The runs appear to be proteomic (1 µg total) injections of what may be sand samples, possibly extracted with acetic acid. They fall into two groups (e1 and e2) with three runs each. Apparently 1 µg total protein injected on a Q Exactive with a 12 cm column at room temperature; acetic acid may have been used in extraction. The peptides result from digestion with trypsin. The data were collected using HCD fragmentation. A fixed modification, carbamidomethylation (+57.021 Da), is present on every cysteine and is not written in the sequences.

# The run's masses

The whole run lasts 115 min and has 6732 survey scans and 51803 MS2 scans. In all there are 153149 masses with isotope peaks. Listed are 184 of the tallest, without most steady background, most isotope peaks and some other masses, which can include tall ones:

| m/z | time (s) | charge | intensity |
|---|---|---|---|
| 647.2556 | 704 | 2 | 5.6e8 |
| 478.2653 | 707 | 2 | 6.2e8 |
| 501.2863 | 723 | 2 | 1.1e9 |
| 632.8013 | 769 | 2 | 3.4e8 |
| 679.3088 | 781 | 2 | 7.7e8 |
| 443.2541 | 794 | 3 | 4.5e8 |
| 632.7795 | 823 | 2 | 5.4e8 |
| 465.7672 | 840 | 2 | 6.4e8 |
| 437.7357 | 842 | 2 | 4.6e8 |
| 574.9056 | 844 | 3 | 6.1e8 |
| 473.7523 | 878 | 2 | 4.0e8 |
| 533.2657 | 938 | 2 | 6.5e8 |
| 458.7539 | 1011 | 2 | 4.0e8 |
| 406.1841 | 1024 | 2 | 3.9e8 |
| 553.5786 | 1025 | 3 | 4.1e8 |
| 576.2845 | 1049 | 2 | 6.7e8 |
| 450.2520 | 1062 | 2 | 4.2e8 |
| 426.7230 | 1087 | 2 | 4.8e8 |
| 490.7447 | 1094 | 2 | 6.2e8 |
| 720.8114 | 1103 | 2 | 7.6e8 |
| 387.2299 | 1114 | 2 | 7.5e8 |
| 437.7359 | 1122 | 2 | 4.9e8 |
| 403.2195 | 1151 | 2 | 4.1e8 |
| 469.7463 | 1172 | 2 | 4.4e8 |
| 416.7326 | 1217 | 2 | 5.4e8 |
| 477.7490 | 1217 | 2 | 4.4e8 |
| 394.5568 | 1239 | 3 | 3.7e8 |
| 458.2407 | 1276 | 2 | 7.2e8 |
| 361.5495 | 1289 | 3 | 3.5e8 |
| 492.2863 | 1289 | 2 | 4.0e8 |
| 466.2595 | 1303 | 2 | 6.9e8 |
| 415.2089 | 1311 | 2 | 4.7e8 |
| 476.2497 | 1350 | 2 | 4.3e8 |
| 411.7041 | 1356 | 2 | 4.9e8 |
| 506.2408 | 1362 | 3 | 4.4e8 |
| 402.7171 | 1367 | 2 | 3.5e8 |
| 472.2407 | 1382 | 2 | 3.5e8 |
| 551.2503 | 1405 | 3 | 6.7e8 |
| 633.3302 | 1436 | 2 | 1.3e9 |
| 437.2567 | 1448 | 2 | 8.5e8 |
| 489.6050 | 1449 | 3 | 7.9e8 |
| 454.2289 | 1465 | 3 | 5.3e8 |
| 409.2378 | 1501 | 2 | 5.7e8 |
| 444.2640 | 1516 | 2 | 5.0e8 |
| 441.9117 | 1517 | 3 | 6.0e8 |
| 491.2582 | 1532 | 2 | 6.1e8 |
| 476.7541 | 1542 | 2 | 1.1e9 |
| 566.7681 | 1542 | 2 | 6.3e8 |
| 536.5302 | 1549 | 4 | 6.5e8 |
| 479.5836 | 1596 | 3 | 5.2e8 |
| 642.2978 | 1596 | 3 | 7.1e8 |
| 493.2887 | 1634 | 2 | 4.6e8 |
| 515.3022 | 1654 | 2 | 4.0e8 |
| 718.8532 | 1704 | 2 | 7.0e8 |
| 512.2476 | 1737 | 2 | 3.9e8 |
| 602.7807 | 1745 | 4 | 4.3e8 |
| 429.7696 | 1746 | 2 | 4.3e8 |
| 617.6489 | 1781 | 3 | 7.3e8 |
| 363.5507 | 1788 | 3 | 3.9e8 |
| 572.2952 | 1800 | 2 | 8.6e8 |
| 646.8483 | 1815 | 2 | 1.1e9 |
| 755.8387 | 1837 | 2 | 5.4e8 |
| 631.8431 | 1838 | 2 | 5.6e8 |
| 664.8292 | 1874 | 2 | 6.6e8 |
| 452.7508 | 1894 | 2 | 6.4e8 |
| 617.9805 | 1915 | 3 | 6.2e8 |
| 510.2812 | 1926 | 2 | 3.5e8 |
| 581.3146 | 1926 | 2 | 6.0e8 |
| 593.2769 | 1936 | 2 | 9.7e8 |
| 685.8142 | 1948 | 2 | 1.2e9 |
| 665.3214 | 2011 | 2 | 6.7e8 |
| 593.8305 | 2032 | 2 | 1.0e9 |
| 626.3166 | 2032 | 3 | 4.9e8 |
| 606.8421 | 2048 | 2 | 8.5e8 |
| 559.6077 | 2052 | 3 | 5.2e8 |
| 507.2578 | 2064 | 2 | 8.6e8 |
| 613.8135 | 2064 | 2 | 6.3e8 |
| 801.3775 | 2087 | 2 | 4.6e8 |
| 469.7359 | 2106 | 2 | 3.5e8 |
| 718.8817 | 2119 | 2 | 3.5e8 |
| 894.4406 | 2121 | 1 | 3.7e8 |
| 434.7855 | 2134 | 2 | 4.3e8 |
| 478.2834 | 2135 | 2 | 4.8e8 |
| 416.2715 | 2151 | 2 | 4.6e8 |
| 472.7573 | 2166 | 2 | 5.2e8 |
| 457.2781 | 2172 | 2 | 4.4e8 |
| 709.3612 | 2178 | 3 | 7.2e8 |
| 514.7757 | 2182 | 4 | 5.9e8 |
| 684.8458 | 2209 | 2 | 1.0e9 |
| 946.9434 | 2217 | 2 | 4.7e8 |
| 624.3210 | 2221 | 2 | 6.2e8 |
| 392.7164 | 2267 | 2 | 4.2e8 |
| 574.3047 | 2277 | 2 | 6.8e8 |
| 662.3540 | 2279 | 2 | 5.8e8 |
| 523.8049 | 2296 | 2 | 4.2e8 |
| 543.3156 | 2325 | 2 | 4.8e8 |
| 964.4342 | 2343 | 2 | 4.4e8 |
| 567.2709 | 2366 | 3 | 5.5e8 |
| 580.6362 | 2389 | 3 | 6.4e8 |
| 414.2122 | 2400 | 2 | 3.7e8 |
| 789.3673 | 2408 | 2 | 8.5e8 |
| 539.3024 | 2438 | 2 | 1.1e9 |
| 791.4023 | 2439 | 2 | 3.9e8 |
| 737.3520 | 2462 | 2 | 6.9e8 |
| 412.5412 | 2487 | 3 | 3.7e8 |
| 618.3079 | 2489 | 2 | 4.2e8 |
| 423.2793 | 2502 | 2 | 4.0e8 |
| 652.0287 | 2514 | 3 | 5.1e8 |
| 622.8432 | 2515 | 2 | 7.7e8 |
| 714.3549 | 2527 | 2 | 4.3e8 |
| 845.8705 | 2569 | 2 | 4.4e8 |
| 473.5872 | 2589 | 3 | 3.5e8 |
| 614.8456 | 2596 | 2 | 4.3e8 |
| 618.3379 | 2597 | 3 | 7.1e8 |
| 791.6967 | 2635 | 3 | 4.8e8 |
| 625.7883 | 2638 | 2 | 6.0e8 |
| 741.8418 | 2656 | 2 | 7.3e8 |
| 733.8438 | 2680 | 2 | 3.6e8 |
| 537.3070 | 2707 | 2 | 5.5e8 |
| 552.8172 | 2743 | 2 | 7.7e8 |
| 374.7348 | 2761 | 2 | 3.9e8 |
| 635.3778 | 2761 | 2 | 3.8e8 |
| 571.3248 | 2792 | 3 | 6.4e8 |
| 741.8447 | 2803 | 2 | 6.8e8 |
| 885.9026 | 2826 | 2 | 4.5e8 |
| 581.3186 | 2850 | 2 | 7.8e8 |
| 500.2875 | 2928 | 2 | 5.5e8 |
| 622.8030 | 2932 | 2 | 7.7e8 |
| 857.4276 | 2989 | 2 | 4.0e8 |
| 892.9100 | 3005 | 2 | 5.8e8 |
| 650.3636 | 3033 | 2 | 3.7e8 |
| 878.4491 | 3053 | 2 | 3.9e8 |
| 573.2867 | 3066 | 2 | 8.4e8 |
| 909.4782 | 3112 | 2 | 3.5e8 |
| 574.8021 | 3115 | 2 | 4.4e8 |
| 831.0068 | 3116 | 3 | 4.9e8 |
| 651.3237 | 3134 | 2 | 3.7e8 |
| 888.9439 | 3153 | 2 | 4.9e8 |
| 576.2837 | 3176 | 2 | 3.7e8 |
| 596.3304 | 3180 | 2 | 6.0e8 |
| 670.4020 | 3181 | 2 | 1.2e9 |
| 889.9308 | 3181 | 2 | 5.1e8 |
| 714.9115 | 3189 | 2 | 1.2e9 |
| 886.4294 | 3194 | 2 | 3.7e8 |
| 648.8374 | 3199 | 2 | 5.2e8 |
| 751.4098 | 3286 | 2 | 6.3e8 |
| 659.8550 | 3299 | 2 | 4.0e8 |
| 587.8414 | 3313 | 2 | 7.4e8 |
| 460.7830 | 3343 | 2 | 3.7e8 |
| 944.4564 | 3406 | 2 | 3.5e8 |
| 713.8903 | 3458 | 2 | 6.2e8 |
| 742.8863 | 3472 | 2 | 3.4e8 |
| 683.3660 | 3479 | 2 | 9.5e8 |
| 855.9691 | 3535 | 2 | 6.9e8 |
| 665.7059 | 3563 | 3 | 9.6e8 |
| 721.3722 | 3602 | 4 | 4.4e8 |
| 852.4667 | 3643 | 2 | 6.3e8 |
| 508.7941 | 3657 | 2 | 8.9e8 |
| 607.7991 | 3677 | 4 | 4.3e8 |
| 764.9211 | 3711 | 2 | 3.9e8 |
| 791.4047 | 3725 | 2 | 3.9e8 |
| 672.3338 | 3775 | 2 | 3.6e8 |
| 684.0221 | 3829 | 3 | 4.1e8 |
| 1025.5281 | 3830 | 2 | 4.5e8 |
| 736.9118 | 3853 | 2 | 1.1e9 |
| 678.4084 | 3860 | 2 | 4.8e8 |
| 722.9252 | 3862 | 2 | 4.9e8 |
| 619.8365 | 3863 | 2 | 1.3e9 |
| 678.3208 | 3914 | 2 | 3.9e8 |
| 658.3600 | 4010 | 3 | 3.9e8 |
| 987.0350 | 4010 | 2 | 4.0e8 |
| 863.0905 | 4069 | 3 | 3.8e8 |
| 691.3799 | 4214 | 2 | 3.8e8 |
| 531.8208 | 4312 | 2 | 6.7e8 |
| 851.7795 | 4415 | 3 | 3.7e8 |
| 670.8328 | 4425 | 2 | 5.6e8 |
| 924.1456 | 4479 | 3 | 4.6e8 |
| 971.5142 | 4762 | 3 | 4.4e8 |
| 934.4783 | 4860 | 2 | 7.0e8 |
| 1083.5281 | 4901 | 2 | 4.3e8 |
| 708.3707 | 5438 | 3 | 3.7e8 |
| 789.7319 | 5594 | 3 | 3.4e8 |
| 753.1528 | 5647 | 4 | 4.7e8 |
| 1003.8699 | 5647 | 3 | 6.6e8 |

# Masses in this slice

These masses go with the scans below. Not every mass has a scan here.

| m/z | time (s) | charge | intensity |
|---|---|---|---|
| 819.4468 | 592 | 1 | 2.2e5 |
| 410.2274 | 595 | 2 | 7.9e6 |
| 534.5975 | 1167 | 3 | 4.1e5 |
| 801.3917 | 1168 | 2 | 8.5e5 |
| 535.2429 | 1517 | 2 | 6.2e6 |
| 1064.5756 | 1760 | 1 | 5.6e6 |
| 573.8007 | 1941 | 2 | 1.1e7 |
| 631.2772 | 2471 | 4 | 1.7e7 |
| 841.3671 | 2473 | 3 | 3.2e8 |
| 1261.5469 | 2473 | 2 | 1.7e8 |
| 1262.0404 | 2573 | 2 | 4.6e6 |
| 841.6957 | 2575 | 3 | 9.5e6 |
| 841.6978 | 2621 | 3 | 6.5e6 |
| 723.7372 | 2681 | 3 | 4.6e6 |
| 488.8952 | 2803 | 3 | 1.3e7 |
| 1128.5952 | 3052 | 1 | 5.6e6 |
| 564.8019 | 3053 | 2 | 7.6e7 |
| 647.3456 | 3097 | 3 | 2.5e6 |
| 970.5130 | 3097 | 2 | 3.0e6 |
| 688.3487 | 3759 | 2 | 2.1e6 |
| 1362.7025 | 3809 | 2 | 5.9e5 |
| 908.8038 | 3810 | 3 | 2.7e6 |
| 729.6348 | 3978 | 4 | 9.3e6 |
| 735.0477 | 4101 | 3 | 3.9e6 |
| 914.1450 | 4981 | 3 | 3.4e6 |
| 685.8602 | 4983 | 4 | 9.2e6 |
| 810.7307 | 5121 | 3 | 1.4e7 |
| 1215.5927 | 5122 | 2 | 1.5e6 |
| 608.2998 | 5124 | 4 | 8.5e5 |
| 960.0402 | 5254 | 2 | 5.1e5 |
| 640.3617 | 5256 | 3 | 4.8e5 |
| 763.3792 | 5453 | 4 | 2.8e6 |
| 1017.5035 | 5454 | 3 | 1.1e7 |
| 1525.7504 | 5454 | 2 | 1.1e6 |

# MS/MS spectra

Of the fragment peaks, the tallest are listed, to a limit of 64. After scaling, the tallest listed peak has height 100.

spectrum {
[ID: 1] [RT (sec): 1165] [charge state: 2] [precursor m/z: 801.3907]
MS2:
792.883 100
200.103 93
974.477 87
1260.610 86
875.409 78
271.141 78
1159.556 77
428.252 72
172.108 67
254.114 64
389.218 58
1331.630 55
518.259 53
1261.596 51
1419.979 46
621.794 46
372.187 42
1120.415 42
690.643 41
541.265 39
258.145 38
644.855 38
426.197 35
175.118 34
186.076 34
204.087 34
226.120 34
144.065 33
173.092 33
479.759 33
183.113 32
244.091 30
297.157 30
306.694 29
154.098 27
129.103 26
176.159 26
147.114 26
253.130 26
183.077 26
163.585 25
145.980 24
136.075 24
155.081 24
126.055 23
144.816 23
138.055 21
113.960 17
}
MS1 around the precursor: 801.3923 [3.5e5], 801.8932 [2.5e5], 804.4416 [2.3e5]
What each peak is:
  147.114 y1 +K
  389.218 y3 +NQ
  518.259 y4 +E
  875.409 y7 +EEV
  974.477 y8 +V
  1159.556 y10 +GQ
  1260.610 y11 +T
  1331.630 y12 +A
  200.103 b2 +QA
  271.141 b3 +A
  129.103 y1-18
  258.145 y2-17
  372.187 y3-17
  621.794 y11-18^2
  183.077 b2-17
  253.130 b3-18
  254.114 b3-17
  426.197 b5-17
  172.108 a2
  792.883 precursor-17^2
  155.081 int AT-18
  173.092 int AT
  244.091 int EN
Possible sequences:
1. QAAATGQVEEVENQK: confident

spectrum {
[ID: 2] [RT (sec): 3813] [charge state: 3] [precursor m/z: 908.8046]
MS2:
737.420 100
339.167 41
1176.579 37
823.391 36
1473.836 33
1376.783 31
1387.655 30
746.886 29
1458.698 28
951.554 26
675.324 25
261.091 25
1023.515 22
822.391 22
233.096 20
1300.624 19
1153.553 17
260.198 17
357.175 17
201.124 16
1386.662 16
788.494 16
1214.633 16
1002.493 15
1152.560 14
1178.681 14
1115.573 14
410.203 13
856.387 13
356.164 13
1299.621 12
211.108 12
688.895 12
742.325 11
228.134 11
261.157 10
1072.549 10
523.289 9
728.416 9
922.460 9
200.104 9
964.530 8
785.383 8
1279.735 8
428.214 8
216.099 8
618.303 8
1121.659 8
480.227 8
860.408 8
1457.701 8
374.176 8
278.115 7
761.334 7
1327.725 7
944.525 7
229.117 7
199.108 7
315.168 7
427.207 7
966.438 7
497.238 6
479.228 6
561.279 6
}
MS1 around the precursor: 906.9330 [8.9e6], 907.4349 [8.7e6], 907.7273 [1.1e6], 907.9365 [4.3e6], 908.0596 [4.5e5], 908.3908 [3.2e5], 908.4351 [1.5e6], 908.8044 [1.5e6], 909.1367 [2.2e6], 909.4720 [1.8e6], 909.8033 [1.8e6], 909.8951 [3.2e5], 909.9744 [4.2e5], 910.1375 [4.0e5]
What each peak is:
  260.198 y2 +LK
  788.494 y7
  951.554 y8 +Y
  1121.659 y10 +GI
  1178.681 y11 +G
  1279.735 y12 +T
  1376.783 y13 +P
  688.895 y13^2
  1473.836 y14 +P
  737.420 y14^2
  261.091 b2 +EM
  374.176 b3 +I
  728.416 y14-18^2
  356.164 b3-18
  427.207 b4-18
  742.325 b7-18
  856.387 b8-17
  233.096 a2
  216.099 int TGG
  228.134 int GGI
  315.168 int NSL
  410.203 int NTPP
  523.289 int PPTGGI
Possible sequences:
1. EMIANNSLYNTPPTGGIYTTNLVLK: fairly confident

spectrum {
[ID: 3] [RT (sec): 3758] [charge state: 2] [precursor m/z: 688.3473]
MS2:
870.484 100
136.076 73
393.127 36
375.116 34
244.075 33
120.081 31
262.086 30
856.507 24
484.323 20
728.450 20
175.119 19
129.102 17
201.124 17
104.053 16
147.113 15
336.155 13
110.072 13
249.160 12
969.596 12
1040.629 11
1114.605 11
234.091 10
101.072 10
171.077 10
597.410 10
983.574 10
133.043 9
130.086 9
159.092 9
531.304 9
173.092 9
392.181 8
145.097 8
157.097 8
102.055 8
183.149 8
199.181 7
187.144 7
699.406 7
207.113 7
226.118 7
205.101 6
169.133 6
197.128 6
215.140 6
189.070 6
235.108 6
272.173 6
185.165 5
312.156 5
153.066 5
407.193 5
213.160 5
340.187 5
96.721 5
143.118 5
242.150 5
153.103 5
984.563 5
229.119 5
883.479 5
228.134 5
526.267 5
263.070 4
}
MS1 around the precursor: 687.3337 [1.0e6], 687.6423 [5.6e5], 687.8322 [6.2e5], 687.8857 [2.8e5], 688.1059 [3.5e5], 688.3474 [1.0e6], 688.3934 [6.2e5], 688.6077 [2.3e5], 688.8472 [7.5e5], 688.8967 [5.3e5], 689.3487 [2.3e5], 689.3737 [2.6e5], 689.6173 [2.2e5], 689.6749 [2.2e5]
What each peak is:
  175.119 y1 +R
  531.304 y4 +WVA
  870.484 y7 +PIE
  983.574 y8 +I
  1114.605 y9 +M
  262.086 b2 +CT
  393.127 b3 +M
  244.075 b2-18
  375.116 b3-18
  133.043 a1
  234.091 a2
  340.187 int PIE
  526.267 int PIEW
  102.055 immonium E
  104.053 immonium M
  159.092 immonium W
Possible sequences:
1. CTMIPIEWVAR: confident

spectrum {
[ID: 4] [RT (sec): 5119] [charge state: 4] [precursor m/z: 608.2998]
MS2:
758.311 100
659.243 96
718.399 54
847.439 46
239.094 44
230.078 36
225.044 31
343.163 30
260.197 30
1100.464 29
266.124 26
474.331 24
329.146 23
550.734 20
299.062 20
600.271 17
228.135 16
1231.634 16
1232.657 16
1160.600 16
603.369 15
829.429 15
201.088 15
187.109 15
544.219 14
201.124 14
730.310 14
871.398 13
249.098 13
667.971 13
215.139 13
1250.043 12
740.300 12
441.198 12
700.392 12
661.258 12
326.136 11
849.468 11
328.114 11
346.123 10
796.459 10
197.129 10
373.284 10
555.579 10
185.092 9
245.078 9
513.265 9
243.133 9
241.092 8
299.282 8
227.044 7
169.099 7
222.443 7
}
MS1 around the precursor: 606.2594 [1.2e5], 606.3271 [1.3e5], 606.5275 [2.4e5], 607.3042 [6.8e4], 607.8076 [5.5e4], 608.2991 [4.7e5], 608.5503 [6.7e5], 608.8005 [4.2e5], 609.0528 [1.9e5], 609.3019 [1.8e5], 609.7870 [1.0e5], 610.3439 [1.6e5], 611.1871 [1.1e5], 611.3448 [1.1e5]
What each peak is:
  260.197 y2 +LK
  373.284 y3 +L
  474.331 y4 +T
  603.369 y5 +E
  718.399 y6 +D
  847.439 y7 +E
  1160.600 y10 +AEL
  1231.634 y11 +A
  266.124 b2 +HQ
  544.219 b4 +YD
  659.243 b5 +D
  758.311 b6 +V
  871.398 b7 +L
  1100.464 b9 +ND
  550.734 b9^2
  600.271 b10^2 +V
  700.392 y6-18
  829.429 y7-18
  249.098 b2-17
  740.300 b6-18
  197.129 int TL-18
  201.088 int AE
  215.139 int TL
  228.135 int LN
  230.078 int ND
  243.133 int EL
  245.078 int ED
  328.114 int DET-18
  329.146 int NDV
  343.163 int LND
  346.123 int DET
Possible sequences:
1. HQYDDVLNDVAAELEDETLLK: confident

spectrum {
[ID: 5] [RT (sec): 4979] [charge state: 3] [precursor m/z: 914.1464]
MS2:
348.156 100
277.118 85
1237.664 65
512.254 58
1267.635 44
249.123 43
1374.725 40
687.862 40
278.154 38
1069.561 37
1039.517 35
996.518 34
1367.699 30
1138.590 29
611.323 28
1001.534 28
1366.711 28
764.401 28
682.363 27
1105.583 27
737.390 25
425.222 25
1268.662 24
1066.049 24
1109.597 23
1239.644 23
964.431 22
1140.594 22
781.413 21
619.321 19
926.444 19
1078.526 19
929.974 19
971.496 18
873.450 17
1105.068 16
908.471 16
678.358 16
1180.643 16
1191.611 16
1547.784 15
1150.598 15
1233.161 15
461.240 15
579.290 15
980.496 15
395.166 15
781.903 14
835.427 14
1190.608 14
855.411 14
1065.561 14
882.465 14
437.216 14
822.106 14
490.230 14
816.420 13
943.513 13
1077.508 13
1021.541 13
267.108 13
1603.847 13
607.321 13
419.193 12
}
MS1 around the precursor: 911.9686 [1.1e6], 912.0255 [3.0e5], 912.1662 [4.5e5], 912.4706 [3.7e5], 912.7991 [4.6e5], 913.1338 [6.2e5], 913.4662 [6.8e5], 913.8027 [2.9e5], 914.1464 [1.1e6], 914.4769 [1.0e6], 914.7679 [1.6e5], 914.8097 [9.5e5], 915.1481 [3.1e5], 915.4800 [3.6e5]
What each peak is:
  278.154 y2 +MK
  425.222 y3 +F
  512.254 y4 +S
  611.323 y5 +V
  682.363 y6 +A
  882.465 y8 +TV
  996.518 y9 +N
  1109.597 y10 +L
  1180.643 y11 +A
  1237.664 y12 +G
  1374.725 y13 +H
  687.862 y13^2
  737.390 y14^2 +V
  943.513 y18^2
  1069.561 y20^2 +HD
  1105.068 y21^2 +A
  1140.594 y22^2 +A
  822.106 y24^3 +AL
  277.118 b2 +FE
  348.156 b3 +A
  461.240 b4 +L
  855.411 b8
  926.444 b9 +A
  1039.517 b10 +L
  1138.590 b11 +V
  1267.635 b12 +E
  1366.711 b13 +V
  816.420 b16^2 +HGA
  929.974 b18^2 +LN
  980.496 b19^2 +T
  1065.561 b21^2 +VA
  764.401 y7-17
  419.193 b8-18^2
  971.496 b19-18^2
  249.123 a2
  1239.644 a12
  908.471 precursor-17^3
  395.166 int AAHD
  437.216 int HDAL
Possible sequences:
1. FEALAAHDALVEVHGALNTVAVSFMK: confident

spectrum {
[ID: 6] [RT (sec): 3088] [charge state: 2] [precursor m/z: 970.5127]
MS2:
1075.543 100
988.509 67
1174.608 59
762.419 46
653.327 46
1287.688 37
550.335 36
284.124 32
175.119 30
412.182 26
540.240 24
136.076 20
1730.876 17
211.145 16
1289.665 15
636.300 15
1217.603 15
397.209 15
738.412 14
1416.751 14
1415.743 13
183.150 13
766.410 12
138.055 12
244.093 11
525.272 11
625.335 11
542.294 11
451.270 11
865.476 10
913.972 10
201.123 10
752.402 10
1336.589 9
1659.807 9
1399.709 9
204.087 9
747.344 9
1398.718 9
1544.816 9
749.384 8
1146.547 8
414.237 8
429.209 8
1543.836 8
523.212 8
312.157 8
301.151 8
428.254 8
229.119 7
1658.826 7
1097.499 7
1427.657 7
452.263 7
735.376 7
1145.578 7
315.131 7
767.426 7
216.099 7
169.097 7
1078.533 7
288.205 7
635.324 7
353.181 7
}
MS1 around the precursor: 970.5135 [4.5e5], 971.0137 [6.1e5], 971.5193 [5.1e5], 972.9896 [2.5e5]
What each peak is:
  175.119 y1 +R
  288.205 y2 +I
  451.270 y3 +Y
  550.335 y4 +V
  762.419 y6 +PD
  988.509 y8 +PE
  1075.543 y9 +S
  1174.608 y10 +V
  1287.688 y11 +L
  1415.743 y12 +Q
  1543.836 y13 +Q
  1658.826 y14 +D
  913.972 y16^2 +PA
  211.145 b2 +LP
  397.209 b4 +AD
  525.272 b5 +Q
  653.327 b6 +Q
  766.410 b7 +L
  865.476 b8 +V
  1398.718 y12-17
  635.324 b6-18
  636.300 b6-17
  749.384 b7-17
  183.150 a2
  625.335 a6
  738.412 a7
  169.097 int PA
  216.099 int DQ-28
  244.093 int DQ
  284.124 int PAD
  312.157 int PDV
  315.131 int ADQ
  412.182 int PADQ
  428.254 int QLVS
  540.240 int PADQQ
  136.076 immonium Y
  1416.751 y12 isotope
Possible sequences:
1. LPADQQLVSPEPDVYIR: confident

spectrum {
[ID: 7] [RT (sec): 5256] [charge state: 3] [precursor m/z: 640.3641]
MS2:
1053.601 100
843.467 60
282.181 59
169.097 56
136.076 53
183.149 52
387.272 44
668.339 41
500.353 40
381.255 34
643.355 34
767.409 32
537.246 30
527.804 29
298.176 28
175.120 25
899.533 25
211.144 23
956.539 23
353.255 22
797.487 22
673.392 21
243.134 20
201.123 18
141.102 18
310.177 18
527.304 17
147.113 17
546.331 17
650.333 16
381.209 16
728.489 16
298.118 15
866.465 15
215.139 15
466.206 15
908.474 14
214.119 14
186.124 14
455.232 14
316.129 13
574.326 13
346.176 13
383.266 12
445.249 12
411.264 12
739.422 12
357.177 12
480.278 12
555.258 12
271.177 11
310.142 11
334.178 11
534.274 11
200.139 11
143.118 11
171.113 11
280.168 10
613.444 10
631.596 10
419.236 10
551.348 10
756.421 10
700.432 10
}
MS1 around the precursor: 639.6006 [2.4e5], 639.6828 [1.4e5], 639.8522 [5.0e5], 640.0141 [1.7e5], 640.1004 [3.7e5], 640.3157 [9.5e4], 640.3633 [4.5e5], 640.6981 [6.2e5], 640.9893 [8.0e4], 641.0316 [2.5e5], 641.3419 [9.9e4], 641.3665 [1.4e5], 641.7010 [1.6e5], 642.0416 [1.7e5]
What each peak is:
  147.113 y1 +K
  310.177 y2 +Y
  381.209 y3 +A
  480.278 y4 +V
  643.355 y5 +Y
  756.421 y6 +L
  843.467 y7 +S
  956.539 y8 +L
  1053.601 y9 +P
  527.304 y9^2
  316.129 b2 +EW
  555.258 b5 +APA
  668.339 b6 +L
  767.409 b7 +V
  866.465 b8 +V
  298.118 b2-18
  466.206 b4-18
  537.246 b5-18
  650.333 b6-18
  280.168 int PLS-18
  282.181 int PAL
  298.176 int PLS
  334.178 int YVA
  383.266 int ALVV
  574.326 int PLSLY
  673.392 int PLSLYV
  136.076 immonium Y
Possible sequences:
1. EWAPALVVPLSLYVAYK: confident

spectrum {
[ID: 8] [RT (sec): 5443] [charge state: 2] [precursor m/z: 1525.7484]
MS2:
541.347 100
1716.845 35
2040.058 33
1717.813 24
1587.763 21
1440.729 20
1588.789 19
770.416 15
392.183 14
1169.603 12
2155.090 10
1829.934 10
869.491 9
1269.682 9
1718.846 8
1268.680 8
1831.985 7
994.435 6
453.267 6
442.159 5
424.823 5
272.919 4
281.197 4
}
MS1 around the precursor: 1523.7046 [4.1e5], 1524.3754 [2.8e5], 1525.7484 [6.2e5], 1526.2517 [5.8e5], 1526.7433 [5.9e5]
What each peak is:
  541.347 y5
  770.416 y7 +ND
  869.491 y8 +V
  1169.603 y10 +NW
  1268.680 y11 +V
  1440.729 y13 +GD
  1716.845 y15 +EF
  1829.934 y16 +I
  2040.058 y18 +PL
  392.183 b3 +LYD
  1269.682 y11 isotope
Possible sequences:
1. LYDYLNDNPLIEFGDVNWVNDPAVVR: fairly confident

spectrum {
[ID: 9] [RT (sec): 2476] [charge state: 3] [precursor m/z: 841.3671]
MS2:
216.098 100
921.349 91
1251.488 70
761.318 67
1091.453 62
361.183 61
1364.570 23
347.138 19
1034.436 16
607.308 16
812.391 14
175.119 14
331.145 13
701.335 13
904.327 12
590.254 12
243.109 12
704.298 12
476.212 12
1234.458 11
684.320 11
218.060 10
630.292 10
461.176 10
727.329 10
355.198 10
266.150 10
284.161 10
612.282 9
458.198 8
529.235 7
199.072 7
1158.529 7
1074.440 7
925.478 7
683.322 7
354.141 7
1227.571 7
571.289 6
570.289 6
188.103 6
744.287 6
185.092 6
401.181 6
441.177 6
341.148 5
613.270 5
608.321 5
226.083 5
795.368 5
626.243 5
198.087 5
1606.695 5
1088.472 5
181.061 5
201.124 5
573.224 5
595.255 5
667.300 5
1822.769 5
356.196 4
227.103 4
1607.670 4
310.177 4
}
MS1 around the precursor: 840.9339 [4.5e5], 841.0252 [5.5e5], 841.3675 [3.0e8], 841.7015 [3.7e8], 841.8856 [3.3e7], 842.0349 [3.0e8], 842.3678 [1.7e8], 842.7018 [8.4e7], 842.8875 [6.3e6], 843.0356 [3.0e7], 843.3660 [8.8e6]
What each peak is:
  175.119 y1 +R
  361.183 y3 +GE
  476.212 y4 +D
  590.254 y5 +N
  704.298 y6 +N
  761.318 y7 +G
  921.349 y8 +C
  461.176 y8^2
  1034.436 y9 +L
  1091.453 y10 +G
  1251.488 y11 +C
  626.243 y11^2
  1364.570 y12 +L
  1088.472 y20^2
  216.098 b2 +TN
  347.138 b3 +M
  630.292 b6 +PSV
  701.335 b7 +A
  1158.529 b11
  458.198 y4-18
  573.224 y5-17
  744.287 y7-17
  904.327 y8-17
  1234.458 y11-17
  198.087 b2-18
  199.072 b2-17
  612.282 b6-18
  613.270 b6-17
  683.322 b7-18
  188.103 a2
  185.092 int PS
  218.060 int CG
  243.109 int QN
  266.150 int PSV-18
  284.161 int PSV
  331.145 int LCG
  355.198 int PSVA
  356.196 int NQL
  401.181 int ASQN
  570.289 int PSVASQ
Possible sequences:
1. TNMPSVASQNQLCGLCGNNDGER: confident

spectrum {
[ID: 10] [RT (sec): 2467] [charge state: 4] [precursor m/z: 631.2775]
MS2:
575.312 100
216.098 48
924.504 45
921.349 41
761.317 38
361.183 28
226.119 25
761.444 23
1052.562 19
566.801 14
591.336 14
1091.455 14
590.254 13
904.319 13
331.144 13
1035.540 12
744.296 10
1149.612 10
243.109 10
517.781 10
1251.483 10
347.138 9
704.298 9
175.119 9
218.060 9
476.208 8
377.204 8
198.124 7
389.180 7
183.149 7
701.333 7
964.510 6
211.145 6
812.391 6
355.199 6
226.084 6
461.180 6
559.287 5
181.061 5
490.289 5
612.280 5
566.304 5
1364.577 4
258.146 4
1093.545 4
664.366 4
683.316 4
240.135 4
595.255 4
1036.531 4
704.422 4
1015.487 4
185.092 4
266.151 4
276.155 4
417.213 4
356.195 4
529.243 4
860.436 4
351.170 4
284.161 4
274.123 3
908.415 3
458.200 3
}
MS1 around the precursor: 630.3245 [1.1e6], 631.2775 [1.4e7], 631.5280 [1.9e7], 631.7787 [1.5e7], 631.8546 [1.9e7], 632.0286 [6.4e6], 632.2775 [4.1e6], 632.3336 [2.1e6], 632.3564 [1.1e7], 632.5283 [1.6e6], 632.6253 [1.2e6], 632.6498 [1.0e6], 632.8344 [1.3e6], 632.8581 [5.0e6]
Same neutral mass as scan 9, at another charge and at about the same time. The peaks in common include scan 9's y5, y6, y7, y8, y8^2, y10, y11 and y12.
What each peak is:
  175.119 y1 +R
  361.183 y3 +GE
  476.208 y4 +D
  590.254 y5 +N
  704.298 y6 +N
  761.317 y7 +G
  921.349 y8 +C
  461.180 y8^2
  1091.455 y10 +GL
  1251.483 y11 +C
  1364.577 y12 +L
  216.098 b2 +TN
  347.138 b3 +M
  701.333 b7
  458.200 y4-18
  744.296 y7-17
  904.319 y8-17
  612.280 b6-18
  683.316 b7-18
  240.135 int SVA-18
  258.146 int SVA
  266.151 int PSV-18
  284.161 int PSV
  331.144 int LCG
  355.199 int PSVA
  356.195 int NQL
Possible sequences:
1. TNMPSVASQNQLCGLCGNNDGER: confident
Probably mixed in: IPQYGITLTEK, 2+, precursor 631.85. Ions: b2 211.145, y2 276.155, y3 377.204, y4 490.289, b5 559.287, y5 591.336, y6 704.422, y7 761.444, y8 924.504, y9 1052.562, y10 1149.612

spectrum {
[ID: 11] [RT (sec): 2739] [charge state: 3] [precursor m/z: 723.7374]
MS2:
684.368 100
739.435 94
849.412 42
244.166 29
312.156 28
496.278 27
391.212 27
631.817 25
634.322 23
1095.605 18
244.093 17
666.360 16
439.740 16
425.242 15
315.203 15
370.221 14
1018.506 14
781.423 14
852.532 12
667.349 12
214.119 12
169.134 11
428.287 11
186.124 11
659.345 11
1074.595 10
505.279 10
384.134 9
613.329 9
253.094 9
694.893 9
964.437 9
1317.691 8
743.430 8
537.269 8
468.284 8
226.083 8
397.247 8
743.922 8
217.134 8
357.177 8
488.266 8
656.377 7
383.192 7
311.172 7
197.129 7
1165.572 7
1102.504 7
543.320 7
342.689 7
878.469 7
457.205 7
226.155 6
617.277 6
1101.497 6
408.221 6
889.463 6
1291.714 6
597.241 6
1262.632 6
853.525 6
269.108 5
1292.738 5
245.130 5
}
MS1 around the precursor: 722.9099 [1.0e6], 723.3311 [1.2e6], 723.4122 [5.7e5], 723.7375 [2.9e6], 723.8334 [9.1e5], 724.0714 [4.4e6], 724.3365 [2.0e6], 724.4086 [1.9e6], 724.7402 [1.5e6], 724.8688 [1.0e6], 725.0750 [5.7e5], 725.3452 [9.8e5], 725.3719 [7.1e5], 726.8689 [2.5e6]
What each peak is:
  244.166 y2 +PK
  315.203 y3 +A
  428.287 y4 +I
  543.320 y5 +D
  739.435 y7 +PV
  370.221 y7^2
  1095.605 y10 +NEI
  1291.714 y12 +PV
  694.893 y13^2 +P
  743.430 y14^2 +P
  613.329 b6
  684.368 b7 +A
  342.689 b7^2
  781.423 b8 +P
  391.212 b8^2
  878.469 b9 +P
  439.740 b9^2
  488.266 b10^2 +P
  1074.595 b11 +V
  1317.691 b13 +NE
  659.345 b13^2
  226.155 y2-18
  666.360 b7-18
  667.349 b7-17
  656.377 a7
  169.134 int PV-28
  186.124 int VN-28
  197.129 int PV
  214.119 int VN
  226.083 int NE-18
  244.093 int NE
  311.172 int PVN
  312.156 int PVD
  357.177 int VEQ
  408.221 int PPVN
  425.242 int IPVD
  496.278 int PVDIA
  505.279 int PPPVN
  537.269 int PPVNE
  634.322 int PPPVNE
Possible sequences:
1. KVEQAGAPPPVNEIPVDIAPK: confident

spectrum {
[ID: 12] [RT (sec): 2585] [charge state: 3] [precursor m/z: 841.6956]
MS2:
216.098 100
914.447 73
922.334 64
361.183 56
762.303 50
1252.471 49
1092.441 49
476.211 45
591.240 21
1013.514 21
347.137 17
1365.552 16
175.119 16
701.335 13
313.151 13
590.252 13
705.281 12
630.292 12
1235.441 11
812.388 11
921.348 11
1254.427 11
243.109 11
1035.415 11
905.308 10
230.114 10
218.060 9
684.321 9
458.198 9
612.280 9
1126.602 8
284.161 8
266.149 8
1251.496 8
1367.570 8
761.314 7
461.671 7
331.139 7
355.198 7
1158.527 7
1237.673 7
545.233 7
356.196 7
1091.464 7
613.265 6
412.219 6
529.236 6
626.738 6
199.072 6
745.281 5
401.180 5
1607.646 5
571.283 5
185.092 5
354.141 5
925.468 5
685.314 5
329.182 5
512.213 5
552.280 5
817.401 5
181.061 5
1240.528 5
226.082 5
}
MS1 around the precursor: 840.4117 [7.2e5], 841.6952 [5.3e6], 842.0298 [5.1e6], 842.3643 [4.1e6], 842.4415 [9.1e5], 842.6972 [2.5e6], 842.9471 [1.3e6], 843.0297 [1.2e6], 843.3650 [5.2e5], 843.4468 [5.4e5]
Relative to scan 10, the neutral mass is about 0.98 Da heavier. Recurring here: scan 10's b2, b3, b7, y1, y3 and y4. Moved by the same mass, divided by the ion's charge: that scan's y5 to 591.240, y6 to 705.281, y7 to 762.303, y8 to 922.334, y8^2 to 461.671.
What each peak is:
  175.119 y1 +R
  361.183 y3 +GE
  476.211 y4 +D
  591.240 y5 +N(+0.98)
  705.281 y6 +N
  762.303 y7 +G
  922.334 y8 +C
  461.671 y8^2
  1035.415 y9 +L
  1092.441 y10 +G
  1252.471 y11 +C
  626.738 y11^2
  1365.552 y12 +L
  1607.646 y14 +NQ
  216.098 b2 +TN
  347.137 b3 +M
  630.292 b6 +PSV
  701.335 b7 +A
  1158.527 b11
  458.198 y4-18
  745.281 y7-17
  905.308 y8-17
  1235.441 y11-17
  199.072 b2-17
  612.280 b6-18
  613.265 b6-17
  185.092 int PS
  218.060 int CG
  243.109 int QN
  266.149 int PSV-18
  284.161 int PSV
  355.198 int PSVA
  356.196 int NQL
  401.180 int ASQN
Possible sequences:
1. TNMPSVASQNQLCGLCGNN(+0.98)DGER: leaning
2. TNMPSVASQNQLCGLCGN(+0.98)NDGER: doubtful

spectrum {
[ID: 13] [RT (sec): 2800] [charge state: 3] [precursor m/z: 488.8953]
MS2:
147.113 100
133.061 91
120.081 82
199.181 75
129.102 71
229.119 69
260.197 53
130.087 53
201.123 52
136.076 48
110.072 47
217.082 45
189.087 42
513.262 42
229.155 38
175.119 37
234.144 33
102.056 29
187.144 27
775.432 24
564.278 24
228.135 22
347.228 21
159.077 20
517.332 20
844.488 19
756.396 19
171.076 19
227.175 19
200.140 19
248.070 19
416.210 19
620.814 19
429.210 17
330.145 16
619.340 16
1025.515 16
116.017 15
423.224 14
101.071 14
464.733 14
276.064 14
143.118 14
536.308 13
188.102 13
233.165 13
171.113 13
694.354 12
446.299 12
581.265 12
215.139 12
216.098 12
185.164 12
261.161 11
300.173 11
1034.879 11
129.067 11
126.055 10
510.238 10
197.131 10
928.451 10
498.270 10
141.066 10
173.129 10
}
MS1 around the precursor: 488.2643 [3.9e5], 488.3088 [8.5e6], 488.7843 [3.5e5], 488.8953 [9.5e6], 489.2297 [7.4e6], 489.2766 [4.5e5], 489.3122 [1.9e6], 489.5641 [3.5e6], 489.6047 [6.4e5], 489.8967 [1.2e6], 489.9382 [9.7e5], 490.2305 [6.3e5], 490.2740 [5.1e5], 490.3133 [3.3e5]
What each peak is: no assignments
Possible sequences: not identified

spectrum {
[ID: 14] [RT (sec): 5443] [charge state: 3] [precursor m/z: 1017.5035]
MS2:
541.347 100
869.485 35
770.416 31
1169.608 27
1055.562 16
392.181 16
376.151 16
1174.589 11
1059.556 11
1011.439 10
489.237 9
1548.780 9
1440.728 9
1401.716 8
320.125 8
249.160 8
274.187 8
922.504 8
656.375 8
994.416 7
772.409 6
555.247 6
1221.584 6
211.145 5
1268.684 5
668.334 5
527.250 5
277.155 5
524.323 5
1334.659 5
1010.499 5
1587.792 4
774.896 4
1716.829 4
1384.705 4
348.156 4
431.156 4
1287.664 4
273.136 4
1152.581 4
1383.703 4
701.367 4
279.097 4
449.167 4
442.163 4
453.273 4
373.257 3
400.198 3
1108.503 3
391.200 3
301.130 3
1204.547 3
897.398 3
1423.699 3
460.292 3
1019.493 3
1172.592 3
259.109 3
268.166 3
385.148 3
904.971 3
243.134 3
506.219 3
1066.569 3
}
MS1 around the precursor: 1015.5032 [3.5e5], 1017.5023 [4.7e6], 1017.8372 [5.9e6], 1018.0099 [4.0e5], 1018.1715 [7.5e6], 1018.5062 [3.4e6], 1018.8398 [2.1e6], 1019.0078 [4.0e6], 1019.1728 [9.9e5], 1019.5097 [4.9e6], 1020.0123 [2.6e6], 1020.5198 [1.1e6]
Same neutral mass as scan 8, in a different charge state and at about the same time. Recurring here: scan 8's b3, y5, y7, y8, y10, y11, y13 and y15.
What each peak is:
  274.187 y2 +VR
  373.257 y3 +V
  541.347 y5 +PA
  656.375 y6 +D
  770.416 y7 +N
  869.485 y8 +V
  1055.562 y9 +W
  1169.608 y10 +N
  1268.684 y11 +V
  1383.703 y12 +D
  1440.728 y13 +G
  1587.792 y14 +F
  1716.829 y15 +E
  277.155 b2 +LY
  392.181 b3 +D
  555.247 b4 +Y
  668.334 b5 +L
  897.398 b7 +ND
  1011.439 b8 +N
  1108.503 b9 +P
  1221.584 b10 +L
  1334.659 b11 +I
  524.323 y5-17
  1152.581 y10-17
  1423.699 y13-17
  994.416 b8-17
  1204.547 b10-17
  249.160 a2
  527.250 a4
  211.145 int PL
  243.134 int IE
  268.166 int PAV
  273.136 int NW-28
  279.097 int YD
  301.130 int NW
  320.125 int FGD
  391.200 int YLN
  400.198 int VNW
  442.163 int YDY
  449.167 int EFGD
  453.273 int PLIE
  1384.705 y12 isotope
Possible sequences:
1. LYDYLNDNPLIEFGDVNWVNDPAVVR: confident

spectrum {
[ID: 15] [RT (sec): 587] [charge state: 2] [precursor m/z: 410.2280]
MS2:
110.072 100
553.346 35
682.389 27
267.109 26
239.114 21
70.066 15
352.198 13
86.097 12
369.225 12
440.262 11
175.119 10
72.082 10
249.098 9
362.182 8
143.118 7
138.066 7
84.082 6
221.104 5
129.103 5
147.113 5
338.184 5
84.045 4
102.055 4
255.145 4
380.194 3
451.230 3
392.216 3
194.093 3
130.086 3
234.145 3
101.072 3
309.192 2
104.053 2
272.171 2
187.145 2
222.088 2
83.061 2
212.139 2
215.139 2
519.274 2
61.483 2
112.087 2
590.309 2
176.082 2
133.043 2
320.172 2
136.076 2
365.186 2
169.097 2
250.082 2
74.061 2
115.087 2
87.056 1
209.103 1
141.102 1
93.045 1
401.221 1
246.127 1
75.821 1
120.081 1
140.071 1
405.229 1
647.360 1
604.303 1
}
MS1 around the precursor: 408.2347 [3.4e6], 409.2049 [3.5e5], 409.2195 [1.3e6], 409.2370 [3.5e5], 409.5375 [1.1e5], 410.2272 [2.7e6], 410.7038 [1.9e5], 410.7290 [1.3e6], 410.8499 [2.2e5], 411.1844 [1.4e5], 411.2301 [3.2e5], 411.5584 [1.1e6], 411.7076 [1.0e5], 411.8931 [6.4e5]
What each peak is:
  175.119 y1 +R
  272.171 y2 +P
  369.225 y3 +P
  440.262 y4 +A
  553.346 y5 +L
  682.389 y6 +E
  267.109 b2 +HE
  380.194 b3 +L
  451.230 b4 +A
  255.145 y2-17
  249.098 b2-18
  362.182 b3-18
  239.114 a2
  352.198 a3
  401.221 precursor-18^2
  141.102 int AP-28
  169.097 int AP
  70.066 immonium P
  84.045 immonium E-18
  86.097 immonium L/I
  102.055 immonium E
  110.072 immonium H
  112.087 immonium R-17
Possible sequences:
1. HELAPPR: confident

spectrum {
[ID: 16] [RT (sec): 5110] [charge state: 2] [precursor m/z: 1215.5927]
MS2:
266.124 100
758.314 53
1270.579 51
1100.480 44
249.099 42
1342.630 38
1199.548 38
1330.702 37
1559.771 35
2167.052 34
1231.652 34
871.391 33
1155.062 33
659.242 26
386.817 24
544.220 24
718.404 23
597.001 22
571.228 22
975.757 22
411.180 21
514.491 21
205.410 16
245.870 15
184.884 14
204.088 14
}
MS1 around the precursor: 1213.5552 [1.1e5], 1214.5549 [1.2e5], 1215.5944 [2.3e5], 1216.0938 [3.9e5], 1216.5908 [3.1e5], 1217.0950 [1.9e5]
The same neutral mass as scan 4, in a different charge state and at about the same time. Recurring here: that scan's b2, b4, b5, b6, b7, b9, y6 and y11.
What each peak is:
  718.404 y6
  1231.652 y11
  1330.702 y12 +V
  1559.771 y14 +ND
  266.124 b2 +HQ
  544.220 b4 +YD
  659.242 b5 +D
  758.314 b6 +V
  871.391 b7 +L
  1100.480 b9 +ND
  1199.548 b10 +V
  1270.579 b11 +A
  249.099 b2-17
  411.180 b3-18
Possible sequences:
1. HQYDDVLNDVAAELEDETLLK: fairly confident

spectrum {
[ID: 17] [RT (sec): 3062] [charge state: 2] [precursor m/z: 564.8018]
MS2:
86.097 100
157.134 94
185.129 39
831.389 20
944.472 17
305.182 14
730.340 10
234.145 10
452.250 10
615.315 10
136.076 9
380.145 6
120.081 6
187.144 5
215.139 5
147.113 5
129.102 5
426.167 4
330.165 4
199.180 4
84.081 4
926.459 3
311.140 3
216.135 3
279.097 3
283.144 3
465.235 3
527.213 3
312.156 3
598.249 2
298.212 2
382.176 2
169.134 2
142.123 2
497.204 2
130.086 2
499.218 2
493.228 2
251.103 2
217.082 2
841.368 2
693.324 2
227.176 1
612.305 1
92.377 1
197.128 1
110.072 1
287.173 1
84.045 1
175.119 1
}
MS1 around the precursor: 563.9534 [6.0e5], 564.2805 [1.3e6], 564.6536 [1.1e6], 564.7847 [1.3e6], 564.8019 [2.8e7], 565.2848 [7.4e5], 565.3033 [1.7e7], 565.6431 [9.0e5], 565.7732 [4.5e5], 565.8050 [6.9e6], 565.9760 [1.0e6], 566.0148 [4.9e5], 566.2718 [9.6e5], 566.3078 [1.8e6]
What each peak is:
  147.113 y1 +K
  234.145 y2 +S
  305.182 y3 +A
  452.250 y4 +F
  615.315 y5 +Y
  730.340 y6 +D
  831.389 y7 +T
  944.472 y8 +L
  185.129 b2 +AI
  298.212 b3 +L
  129.102 y1-18
  130.086 y1-17
  216.135 y2-18
  287.173 y3-18
  926.459 y8-18
  157.134 a2
  187.144 int LT-28
  197.128 int LT-18
  199.180 int IL-28
  215.139 int LT
  217.082 int TD
  227.176 int IL
  251.103 int DY-28
  279.097 int DY
  283.144 int YF-28
  311.140 int YF
  312.156 int LTD-18
  330.165 int LTD
  380.145 int TDY
  382.176 int YFA
  426.167 int DYF
  493.228 int LTDY
  497.204 int DYFA
  527.213 int TDYF
  84.081 immonium K-17
  86.097 immonium L/I
  120.081 immonium F
  136.076 immonium Y
Possible sequences:
1. AILTDYFASK: confident

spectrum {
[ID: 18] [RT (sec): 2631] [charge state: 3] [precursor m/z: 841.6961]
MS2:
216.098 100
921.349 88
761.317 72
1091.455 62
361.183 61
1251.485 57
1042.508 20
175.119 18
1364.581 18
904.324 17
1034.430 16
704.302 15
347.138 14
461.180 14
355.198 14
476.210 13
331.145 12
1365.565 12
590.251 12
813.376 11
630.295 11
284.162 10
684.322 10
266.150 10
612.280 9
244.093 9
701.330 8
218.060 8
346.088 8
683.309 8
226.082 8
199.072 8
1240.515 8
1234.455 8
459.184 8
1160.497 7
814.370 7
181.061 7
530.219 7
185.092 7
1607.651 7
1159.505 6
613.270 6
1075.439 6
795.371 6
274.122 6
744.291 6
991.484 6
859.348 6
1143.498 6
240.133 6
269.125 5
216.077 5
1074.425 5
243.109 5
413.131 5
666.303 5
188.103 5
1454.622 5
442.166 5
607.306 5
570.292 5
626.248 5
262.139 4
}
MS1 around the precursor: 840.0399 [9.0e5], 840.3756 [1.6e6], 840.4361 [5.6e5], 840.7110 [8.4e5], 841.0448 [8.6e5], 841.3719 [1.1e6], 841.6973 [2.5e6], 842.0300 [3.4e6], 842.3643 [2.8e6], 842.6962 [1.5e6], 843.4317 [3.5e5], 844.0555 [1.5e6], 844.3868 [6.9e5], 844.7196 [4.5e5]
Compared with scan 10, this peptide measures about 0.99 Da heavier. Shared peaks include scan 10's y5, y6, y7, y8, y8^2, y10, y11 and y12.
What each peak is:
  175.119 y1 +R
  361.183 y3 +GE
  476.210 y4 +D
  590.251 y5 +N
  704.302 y6 +N
  761.317 y7 +G
  921.349 y8 +C
  461.180 y8^2
  1034.430 y9 +L
  1091.455 y10 +G
  1251.485 y11 +C
  626.248 y11^2
  1364.581 y12 +L
  1607.651 y14 +N(+0.98)Q
  216.098 b2 +TN
  347.138 b3 +M
  630.295 b6 +PSV
  701.330 b7 +A
  1159.505 b11
  459.184 y4-17
  744.291 y7-17
  904.324 y8-17
  1074.425 y10-17
  1234.455 y11-17
  859.348 y15-18^2
  199.072 b2-17
  612.280 b6-18
  613.270 b6-17
  188.103 a2
  185.092 int PS
  218.060 int CG
  244.093 int QN(+0.98)
  266.150 int PSV-18
  274.122 int LC
  284.162 int PSV
  331.145 int LCG
  355.198 int PSVA
  570.292 int PSVASQ
Possible sequences:
1. TNMPSVASQN(+0.98)QLCGLCGNNDGER: leaning
2. TNMPSVASQNQ(+0.98)LCGLCGNNDGER: doubtful
3. TNMPSVASQ(+0.98)NQLCGLCGNNDGER: doubtful

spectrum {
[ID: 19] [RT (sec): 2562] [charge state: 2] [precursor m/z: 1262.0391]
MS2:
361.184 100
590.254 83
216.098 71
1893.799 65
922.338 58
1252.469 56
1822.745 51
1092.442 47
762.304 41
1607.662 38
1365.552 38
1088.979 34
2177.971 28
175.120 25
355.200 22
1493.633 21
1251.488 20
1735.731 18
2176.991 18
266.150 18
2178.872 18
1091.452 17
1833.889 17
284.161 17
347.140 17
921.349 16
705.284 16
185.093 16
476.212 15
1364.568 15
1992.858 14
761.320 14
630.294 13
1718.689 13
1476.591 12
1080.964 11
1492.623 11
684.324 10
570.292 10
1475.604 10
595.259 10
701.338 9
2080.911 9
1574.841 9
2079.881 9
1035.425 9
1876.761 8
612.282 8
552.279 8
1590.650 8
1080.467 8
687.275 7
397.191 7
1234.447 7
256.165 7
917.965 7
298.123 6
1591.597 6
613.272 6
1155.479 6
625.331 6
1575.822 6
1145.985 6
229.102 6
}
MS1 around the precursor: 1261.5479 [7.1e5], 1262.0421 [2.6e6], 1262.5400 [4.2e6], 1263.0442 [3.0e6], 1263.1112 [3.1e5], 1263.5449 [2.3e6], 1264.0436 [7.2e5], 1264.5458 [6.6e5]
Relative to scan 10, the neutral mass is about 0.98 Da heavier. Shared peaks include that scan's b2, b3, b7, y1, y3, y4 and y5. Shifted by that mass: that scan's y6 to 705.284, y7 to 762.304, y8 to 922.338, y10 to 1092.442, y11 to 1252.469.
What each peak is:
  175.120 y1 +R
  361.184 y3 +GE
  476.212 y4 +D
  590.254 y5 +N
  705.284 y6 +N(+0.98)
  762.304 y7 +G
  922.338 y8 +C
  1035.425 y9 +L
  1092.442 y10 +G
  1252.469 y11 +C
  1365.552 y12 +L
  1493.633 y13 +Q
  1607.662 y14 +N
  1735.731 y15 +Q
  1822.745 y16 +S
  1893.799 y17 +A
  1992.858 y18 +V
  2079.881 y19 +S
  1088.979 y20^2 +P
  216.098 b2 +TN
  347.140 b3 +M
  630.294 b6 +PSV
  701.338 b7 +A
  687.275 y6-18
  1234.447 y11-18
  1475.604 y13-18
  1476.591 y13-17
  1590.650 y14-17
  1718.689 y15-17
  1876.761 y17-17
  1080.467 y20-17^2
  1145.985 y21-17^2
  612.282 b6-18
  613.272 b6-17
  185.093 int PS
  229.102 int MP
  266.150 int PSV-18
  284.161 int PSV
  355.200 int PSVA
  570.292 int PSVASQ
  1080.964 y20-17^2 isotope
Possible sequences:
1. TNMPSVASQNQLCGLCGN(+0.98)NDGER: fairly confident

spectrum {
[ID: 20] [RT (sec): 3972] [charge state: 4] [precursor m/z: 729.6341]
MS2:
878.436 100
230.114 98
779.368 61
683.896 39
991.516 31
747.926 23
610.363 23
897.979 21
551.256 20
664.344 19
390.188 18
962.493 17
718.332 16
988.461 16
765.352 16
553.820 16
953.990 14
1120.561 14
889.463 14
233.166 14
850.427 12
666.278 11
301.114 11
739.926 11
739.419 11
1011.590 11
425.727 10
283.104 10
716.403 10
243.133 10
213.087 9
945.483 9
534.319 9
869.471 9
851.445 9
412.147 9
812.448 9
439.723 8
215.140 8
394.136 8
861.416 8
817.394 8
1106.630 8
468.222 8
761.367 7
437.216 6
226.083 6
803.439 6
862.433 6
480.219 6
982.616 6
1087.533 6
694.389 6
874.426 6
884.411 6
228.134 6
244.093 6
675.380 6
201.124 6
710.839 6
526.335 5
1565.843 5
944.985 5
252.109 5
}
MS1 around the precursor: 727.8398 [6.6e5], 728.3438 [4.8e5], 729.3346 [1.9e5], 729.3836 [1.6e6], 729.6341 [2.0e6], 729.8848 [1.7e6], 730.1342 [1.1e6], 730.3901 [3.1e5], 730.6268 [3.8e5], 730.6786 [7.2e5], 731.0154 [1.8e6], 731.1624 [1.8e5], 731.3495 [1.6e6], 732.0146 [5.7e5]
What each peak is: no assignments
Possible sequences: unassigned

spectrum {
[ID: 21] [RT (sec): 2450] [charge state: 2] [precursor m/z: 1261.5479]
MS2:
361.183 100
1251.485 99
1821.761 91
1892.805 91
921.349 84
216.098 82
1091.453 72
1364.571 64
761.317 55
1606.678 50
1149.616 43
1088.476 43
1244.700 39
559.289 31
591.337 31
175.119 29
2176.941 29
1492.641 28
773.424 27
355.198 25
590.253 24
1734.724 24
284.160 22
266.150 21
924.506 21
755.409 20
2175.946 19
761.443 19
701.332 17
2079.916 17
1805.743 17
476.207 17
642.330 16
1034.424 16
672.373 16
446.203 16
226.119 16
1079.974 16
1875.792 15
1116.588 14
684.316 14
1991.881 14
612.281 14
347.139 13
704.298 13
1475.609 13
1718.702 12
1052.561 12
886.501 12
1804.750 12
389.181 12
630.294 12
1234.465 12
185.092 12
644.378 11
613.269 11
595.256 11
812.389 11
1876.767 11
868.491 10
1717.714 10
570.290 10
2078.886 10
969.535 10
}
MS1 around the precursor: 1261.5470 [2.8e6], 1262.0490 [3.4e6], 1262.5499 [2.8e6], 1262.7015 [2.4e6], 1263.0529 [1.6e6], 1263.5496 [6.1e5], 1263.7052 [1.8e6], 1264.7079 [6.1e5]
The same neutral mass as scan 10, at another charge and at about the same time. The peaks in common include that scan's y4, y5, y6, y7, y8, y10, y11 and y12.
What each peak is:
  175.119 y1 +R
  361.183 y3 +GE
  476.207 y4 +D
  590.253 y5 +N
  704.298 y6 +N
  761.317 y7 +G
  921.349 y8 +C
  1034.424 y9 +L
  1091.453 y10 +G
  1251.485 y11 +C
  1364.571 y12 +L
  1492.641 y13 +Q
  1606.678 y14 +N
  1734.724 y15 +Q
  1821.761 y16 +S
  1892.805 y17 +A
  1991.881 y18 +V
  2078.886 y19 +S
  2175.946 y20 +P
  1088.476 y20^2
  216.098 b2 +TN
  347.139 b3 +M
  630.294 b6 +PSV
  701.332 b7 +A
  1234.465 y11-17
  1475.609 y13-17
  1717.714 y15-17
  1804.750 y16-17
  1875.792 y17-17
  1079.974 y20-17^2
  612.281 b6-18
  613.269 b6-17
  185.092 int PS
  266.150 int PSV-18
  284.160 int PSV
  355.198 int PSVA
  570.290 int PSVASQ
  1805.743 y16-17 isotope
  2176.941 y20 isotope
Possible sequences:
1. TNMPSVASQNQLCGLCGNNDGER: confident

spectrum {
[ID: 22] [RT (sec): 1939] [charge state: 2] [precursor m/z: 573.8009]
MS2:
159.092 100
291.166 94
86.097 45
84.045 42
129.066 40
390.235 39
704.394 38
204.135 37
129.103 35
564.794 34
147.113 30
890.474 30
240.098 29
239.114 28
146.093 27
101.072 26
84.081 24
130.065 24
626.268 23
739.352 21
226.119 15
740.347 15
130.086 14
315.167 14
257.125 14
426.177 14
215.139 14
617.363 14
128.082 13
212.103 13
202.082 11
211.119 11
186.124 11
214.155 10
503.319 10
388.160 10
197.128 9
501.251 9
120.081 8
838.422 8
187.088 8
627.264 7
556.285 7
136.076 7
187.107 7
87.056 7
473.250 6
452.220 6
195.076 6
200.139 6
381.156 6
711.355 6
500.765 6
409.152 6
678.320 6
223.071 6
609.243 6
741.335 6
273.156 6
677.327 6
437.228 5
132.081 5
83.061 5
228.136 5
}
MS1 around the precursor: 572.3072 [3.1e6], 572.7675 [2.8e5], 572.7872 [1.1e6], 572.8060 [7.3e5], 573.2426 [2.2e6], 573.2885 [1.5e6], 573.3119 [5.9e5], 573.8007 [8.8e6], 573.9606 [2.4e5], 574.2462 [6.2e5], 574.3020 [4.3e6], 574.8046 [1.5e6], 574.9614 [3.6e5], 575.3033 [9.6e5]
What each peak is:
  147.113 y1 +K
  204.135 y2 +G
  291.166 y3 +S
  390.235 y4 +V
  503.319 y5 +I
  617.363 y6 +N
  704.394 y7 +S
  890.474 y8 +W
  257.125 b2 +QQ
  129.103 y1-18
  130.086 y1-17
  186.124 y2-18
  187.107 y2-17
  273.156 y3-18
  437.228 y8-17^2
  500.765 y9-18^2
  239.114 b2-18
  240.098 b2-17
  426.177 b3-17
  626.268 b5-18
  739.352 b6-18
  838.422 b7-18
  101.072 a1
  564.794 precursor-18^2
  200.139 int NI-28
  202.082 int SN
  228.136 int NI
  315.167 int SNI
  388.160 int WSN
  84.045 immonium Q-17
  84.081 immonium K-17
  86.097 immonium L/I
  87.056 immonium N
  159.092 immonium W
Possible sequences:
1. QQWSNIVSGK: confident

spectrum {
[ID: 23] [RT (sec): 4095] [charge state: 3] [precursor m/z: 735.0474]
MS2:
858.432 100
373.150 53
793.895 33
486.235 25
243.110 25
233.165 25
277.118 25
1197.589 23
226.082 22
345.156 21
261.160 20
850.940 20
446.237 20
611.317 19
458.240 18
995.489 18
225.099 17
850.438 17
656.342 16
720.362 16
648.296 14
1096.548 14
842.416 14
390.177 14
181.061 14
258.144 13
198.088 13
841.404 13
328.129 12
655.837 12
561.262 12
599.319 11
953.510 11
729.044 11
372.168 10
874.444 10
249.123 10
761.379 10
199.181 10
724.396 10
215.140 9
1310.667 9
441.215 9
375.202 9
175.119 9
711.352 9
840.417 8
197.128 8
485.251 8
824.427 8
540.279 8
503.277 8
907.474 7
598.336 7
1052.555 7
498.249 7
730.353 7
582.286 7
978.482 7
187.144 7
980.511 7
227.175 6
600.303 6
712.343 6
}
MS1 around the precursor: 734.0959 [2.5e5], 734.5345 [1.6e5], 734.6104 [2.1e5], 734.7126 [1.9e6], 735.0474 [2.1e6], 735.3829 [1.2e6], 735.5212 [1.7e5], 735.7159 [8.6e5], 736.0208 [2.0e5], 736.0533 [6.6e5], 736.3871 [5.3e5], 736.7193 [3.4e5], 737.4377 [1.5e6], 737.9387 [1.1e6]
What each peak is:
  446.237 y4
  561.262 y5 +D
  648.296 y6 +S
  761.379 y7 +L
  858.432 y8 +P
  995.489 y9 +H
  498.249 y9^2
  1096.548 y10 +T
  1197.589 y11 +T
  1310.667 y12 +I
  655.837 y12^2
  720.362 y13^2 +E
  793.895 y14^2 +F
  850.438 y15^2 +L
  980.511 y17^2 +FL
  243.110 b2 +QN
  390.177 b3 +F
  258.144 y2-17
  840.417 y8-18
  841.404 y8-17
  711.352 y13-18^2
  225.099 b2-18
  226.082 b2-17
  372.168 b3-18
  373.150 b3-17
  485.251 b4-18
  486.235 b4-17
  598.336 b5-18
  599.319 b5-17
  874.444 b7-18
  729.044 precursor-17^3
  187.144 int IT-28
  197.128 int IT-18
  199.181 int LL-28
  215.140 int IT
  227.175 int LL
  233.165 int FL-28
  249.123 int FE-28
  261.160 int FL
  277.118 int FE
  375.202 int NFL
  656.342 y12^2 isotope
  850.940 y15^2 isotope
Possible sequences:
1. QNFLLFEITTHPLSDGNQK picked at isotope +1: confident

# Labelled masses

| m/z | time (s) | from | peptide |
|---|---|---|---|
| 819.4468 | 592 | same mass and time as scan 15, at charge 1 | HELAPPR |
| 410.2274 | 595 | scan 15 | HELAPPR |
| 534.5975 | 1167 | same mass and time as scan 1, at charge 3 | QAAATGQVEEVENQK |
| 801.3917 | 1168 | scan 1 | QAAATGQVEEVENQK |
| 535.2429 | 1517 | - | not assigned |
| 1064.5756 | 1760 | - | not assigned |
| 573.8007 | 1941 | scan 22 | QQWSNIVSGK |
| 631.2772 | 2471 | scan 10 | TNMPSVASQNQLCGLCGNNDGER |
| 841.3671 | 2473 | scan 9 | TNMPSVASQNQLCGLCGNNDGER |
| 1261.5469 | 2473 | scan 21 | TNMPSVASQNQLCGLCGNNDGER |
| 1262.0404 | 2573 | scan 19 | TNMPSVASQNQLCGLCGN(+0.98)NDGER |
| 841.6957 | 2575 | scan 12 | TNMPSVASQNQLCGLCGNN(+0.98)DGER (site uncertain) |
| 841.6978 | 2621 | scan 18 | TNMPSVASQN(+0.98)QLCGLCGNNDGER (site uncertain) |
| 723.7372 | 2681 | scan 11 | KVEQAGAPPPVNEIPVDIAPK |
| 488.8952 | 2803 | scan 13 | not assigned |
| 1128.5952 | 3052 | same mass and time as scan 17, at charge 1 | AILTDYFASK |
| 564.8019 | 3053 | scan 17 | AILTDYFASK |
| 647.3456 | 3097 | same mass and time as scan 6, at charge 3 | LPADQQLVSPEPDVYIR |
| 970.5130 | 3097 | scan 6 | LPADQQLVSPEPDVYIR |
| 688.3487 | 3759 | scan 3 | CTMIPIEWVAR |
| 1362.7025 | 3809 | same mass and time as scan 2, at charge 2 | EMIANNSLYNTPPTGGIYTTNLVLK |
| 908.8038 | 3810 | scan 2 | EMIANNSLYNTPPTGGIYTTNLVLK |
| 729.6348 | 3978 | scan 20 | not assigned |
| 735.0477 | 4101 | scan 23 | QNFLLFEITTHPLSDGNQK picked at isotope +1 |
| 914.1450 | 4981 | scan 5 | FEALAAHDALVEVHGALNTVAVSFMK |
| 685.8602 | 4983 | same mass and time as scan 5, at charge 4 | FEALAAHDALVEVHGALNTVAVSFMK |
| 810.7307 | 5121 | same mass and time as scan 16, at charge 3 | HQYDDVLNDVAAELEDETLLK |
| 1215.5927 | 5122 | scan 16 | HQYDDVLNDVAAELEDETLLK |
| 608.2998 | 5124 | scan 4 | HQYDDVLNDVAAELEDETLLK |
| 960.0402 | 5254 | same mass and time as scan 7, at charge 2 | EWAPALVVPLSLYVAYK |
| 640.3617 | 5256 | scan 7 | EWAPALVVPLSLYVAYK |
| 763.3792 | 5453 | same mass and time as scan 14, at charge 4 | LYDYLNDNPLIEFGDVNWVNDPAVVR |
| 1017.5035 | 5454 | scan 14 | LYDYLNDNPLIEFGDVNWVNDPAVVR |
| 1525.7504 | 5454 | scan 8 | LYDYLNDNPLIEFGDVNWVNDPAVVR |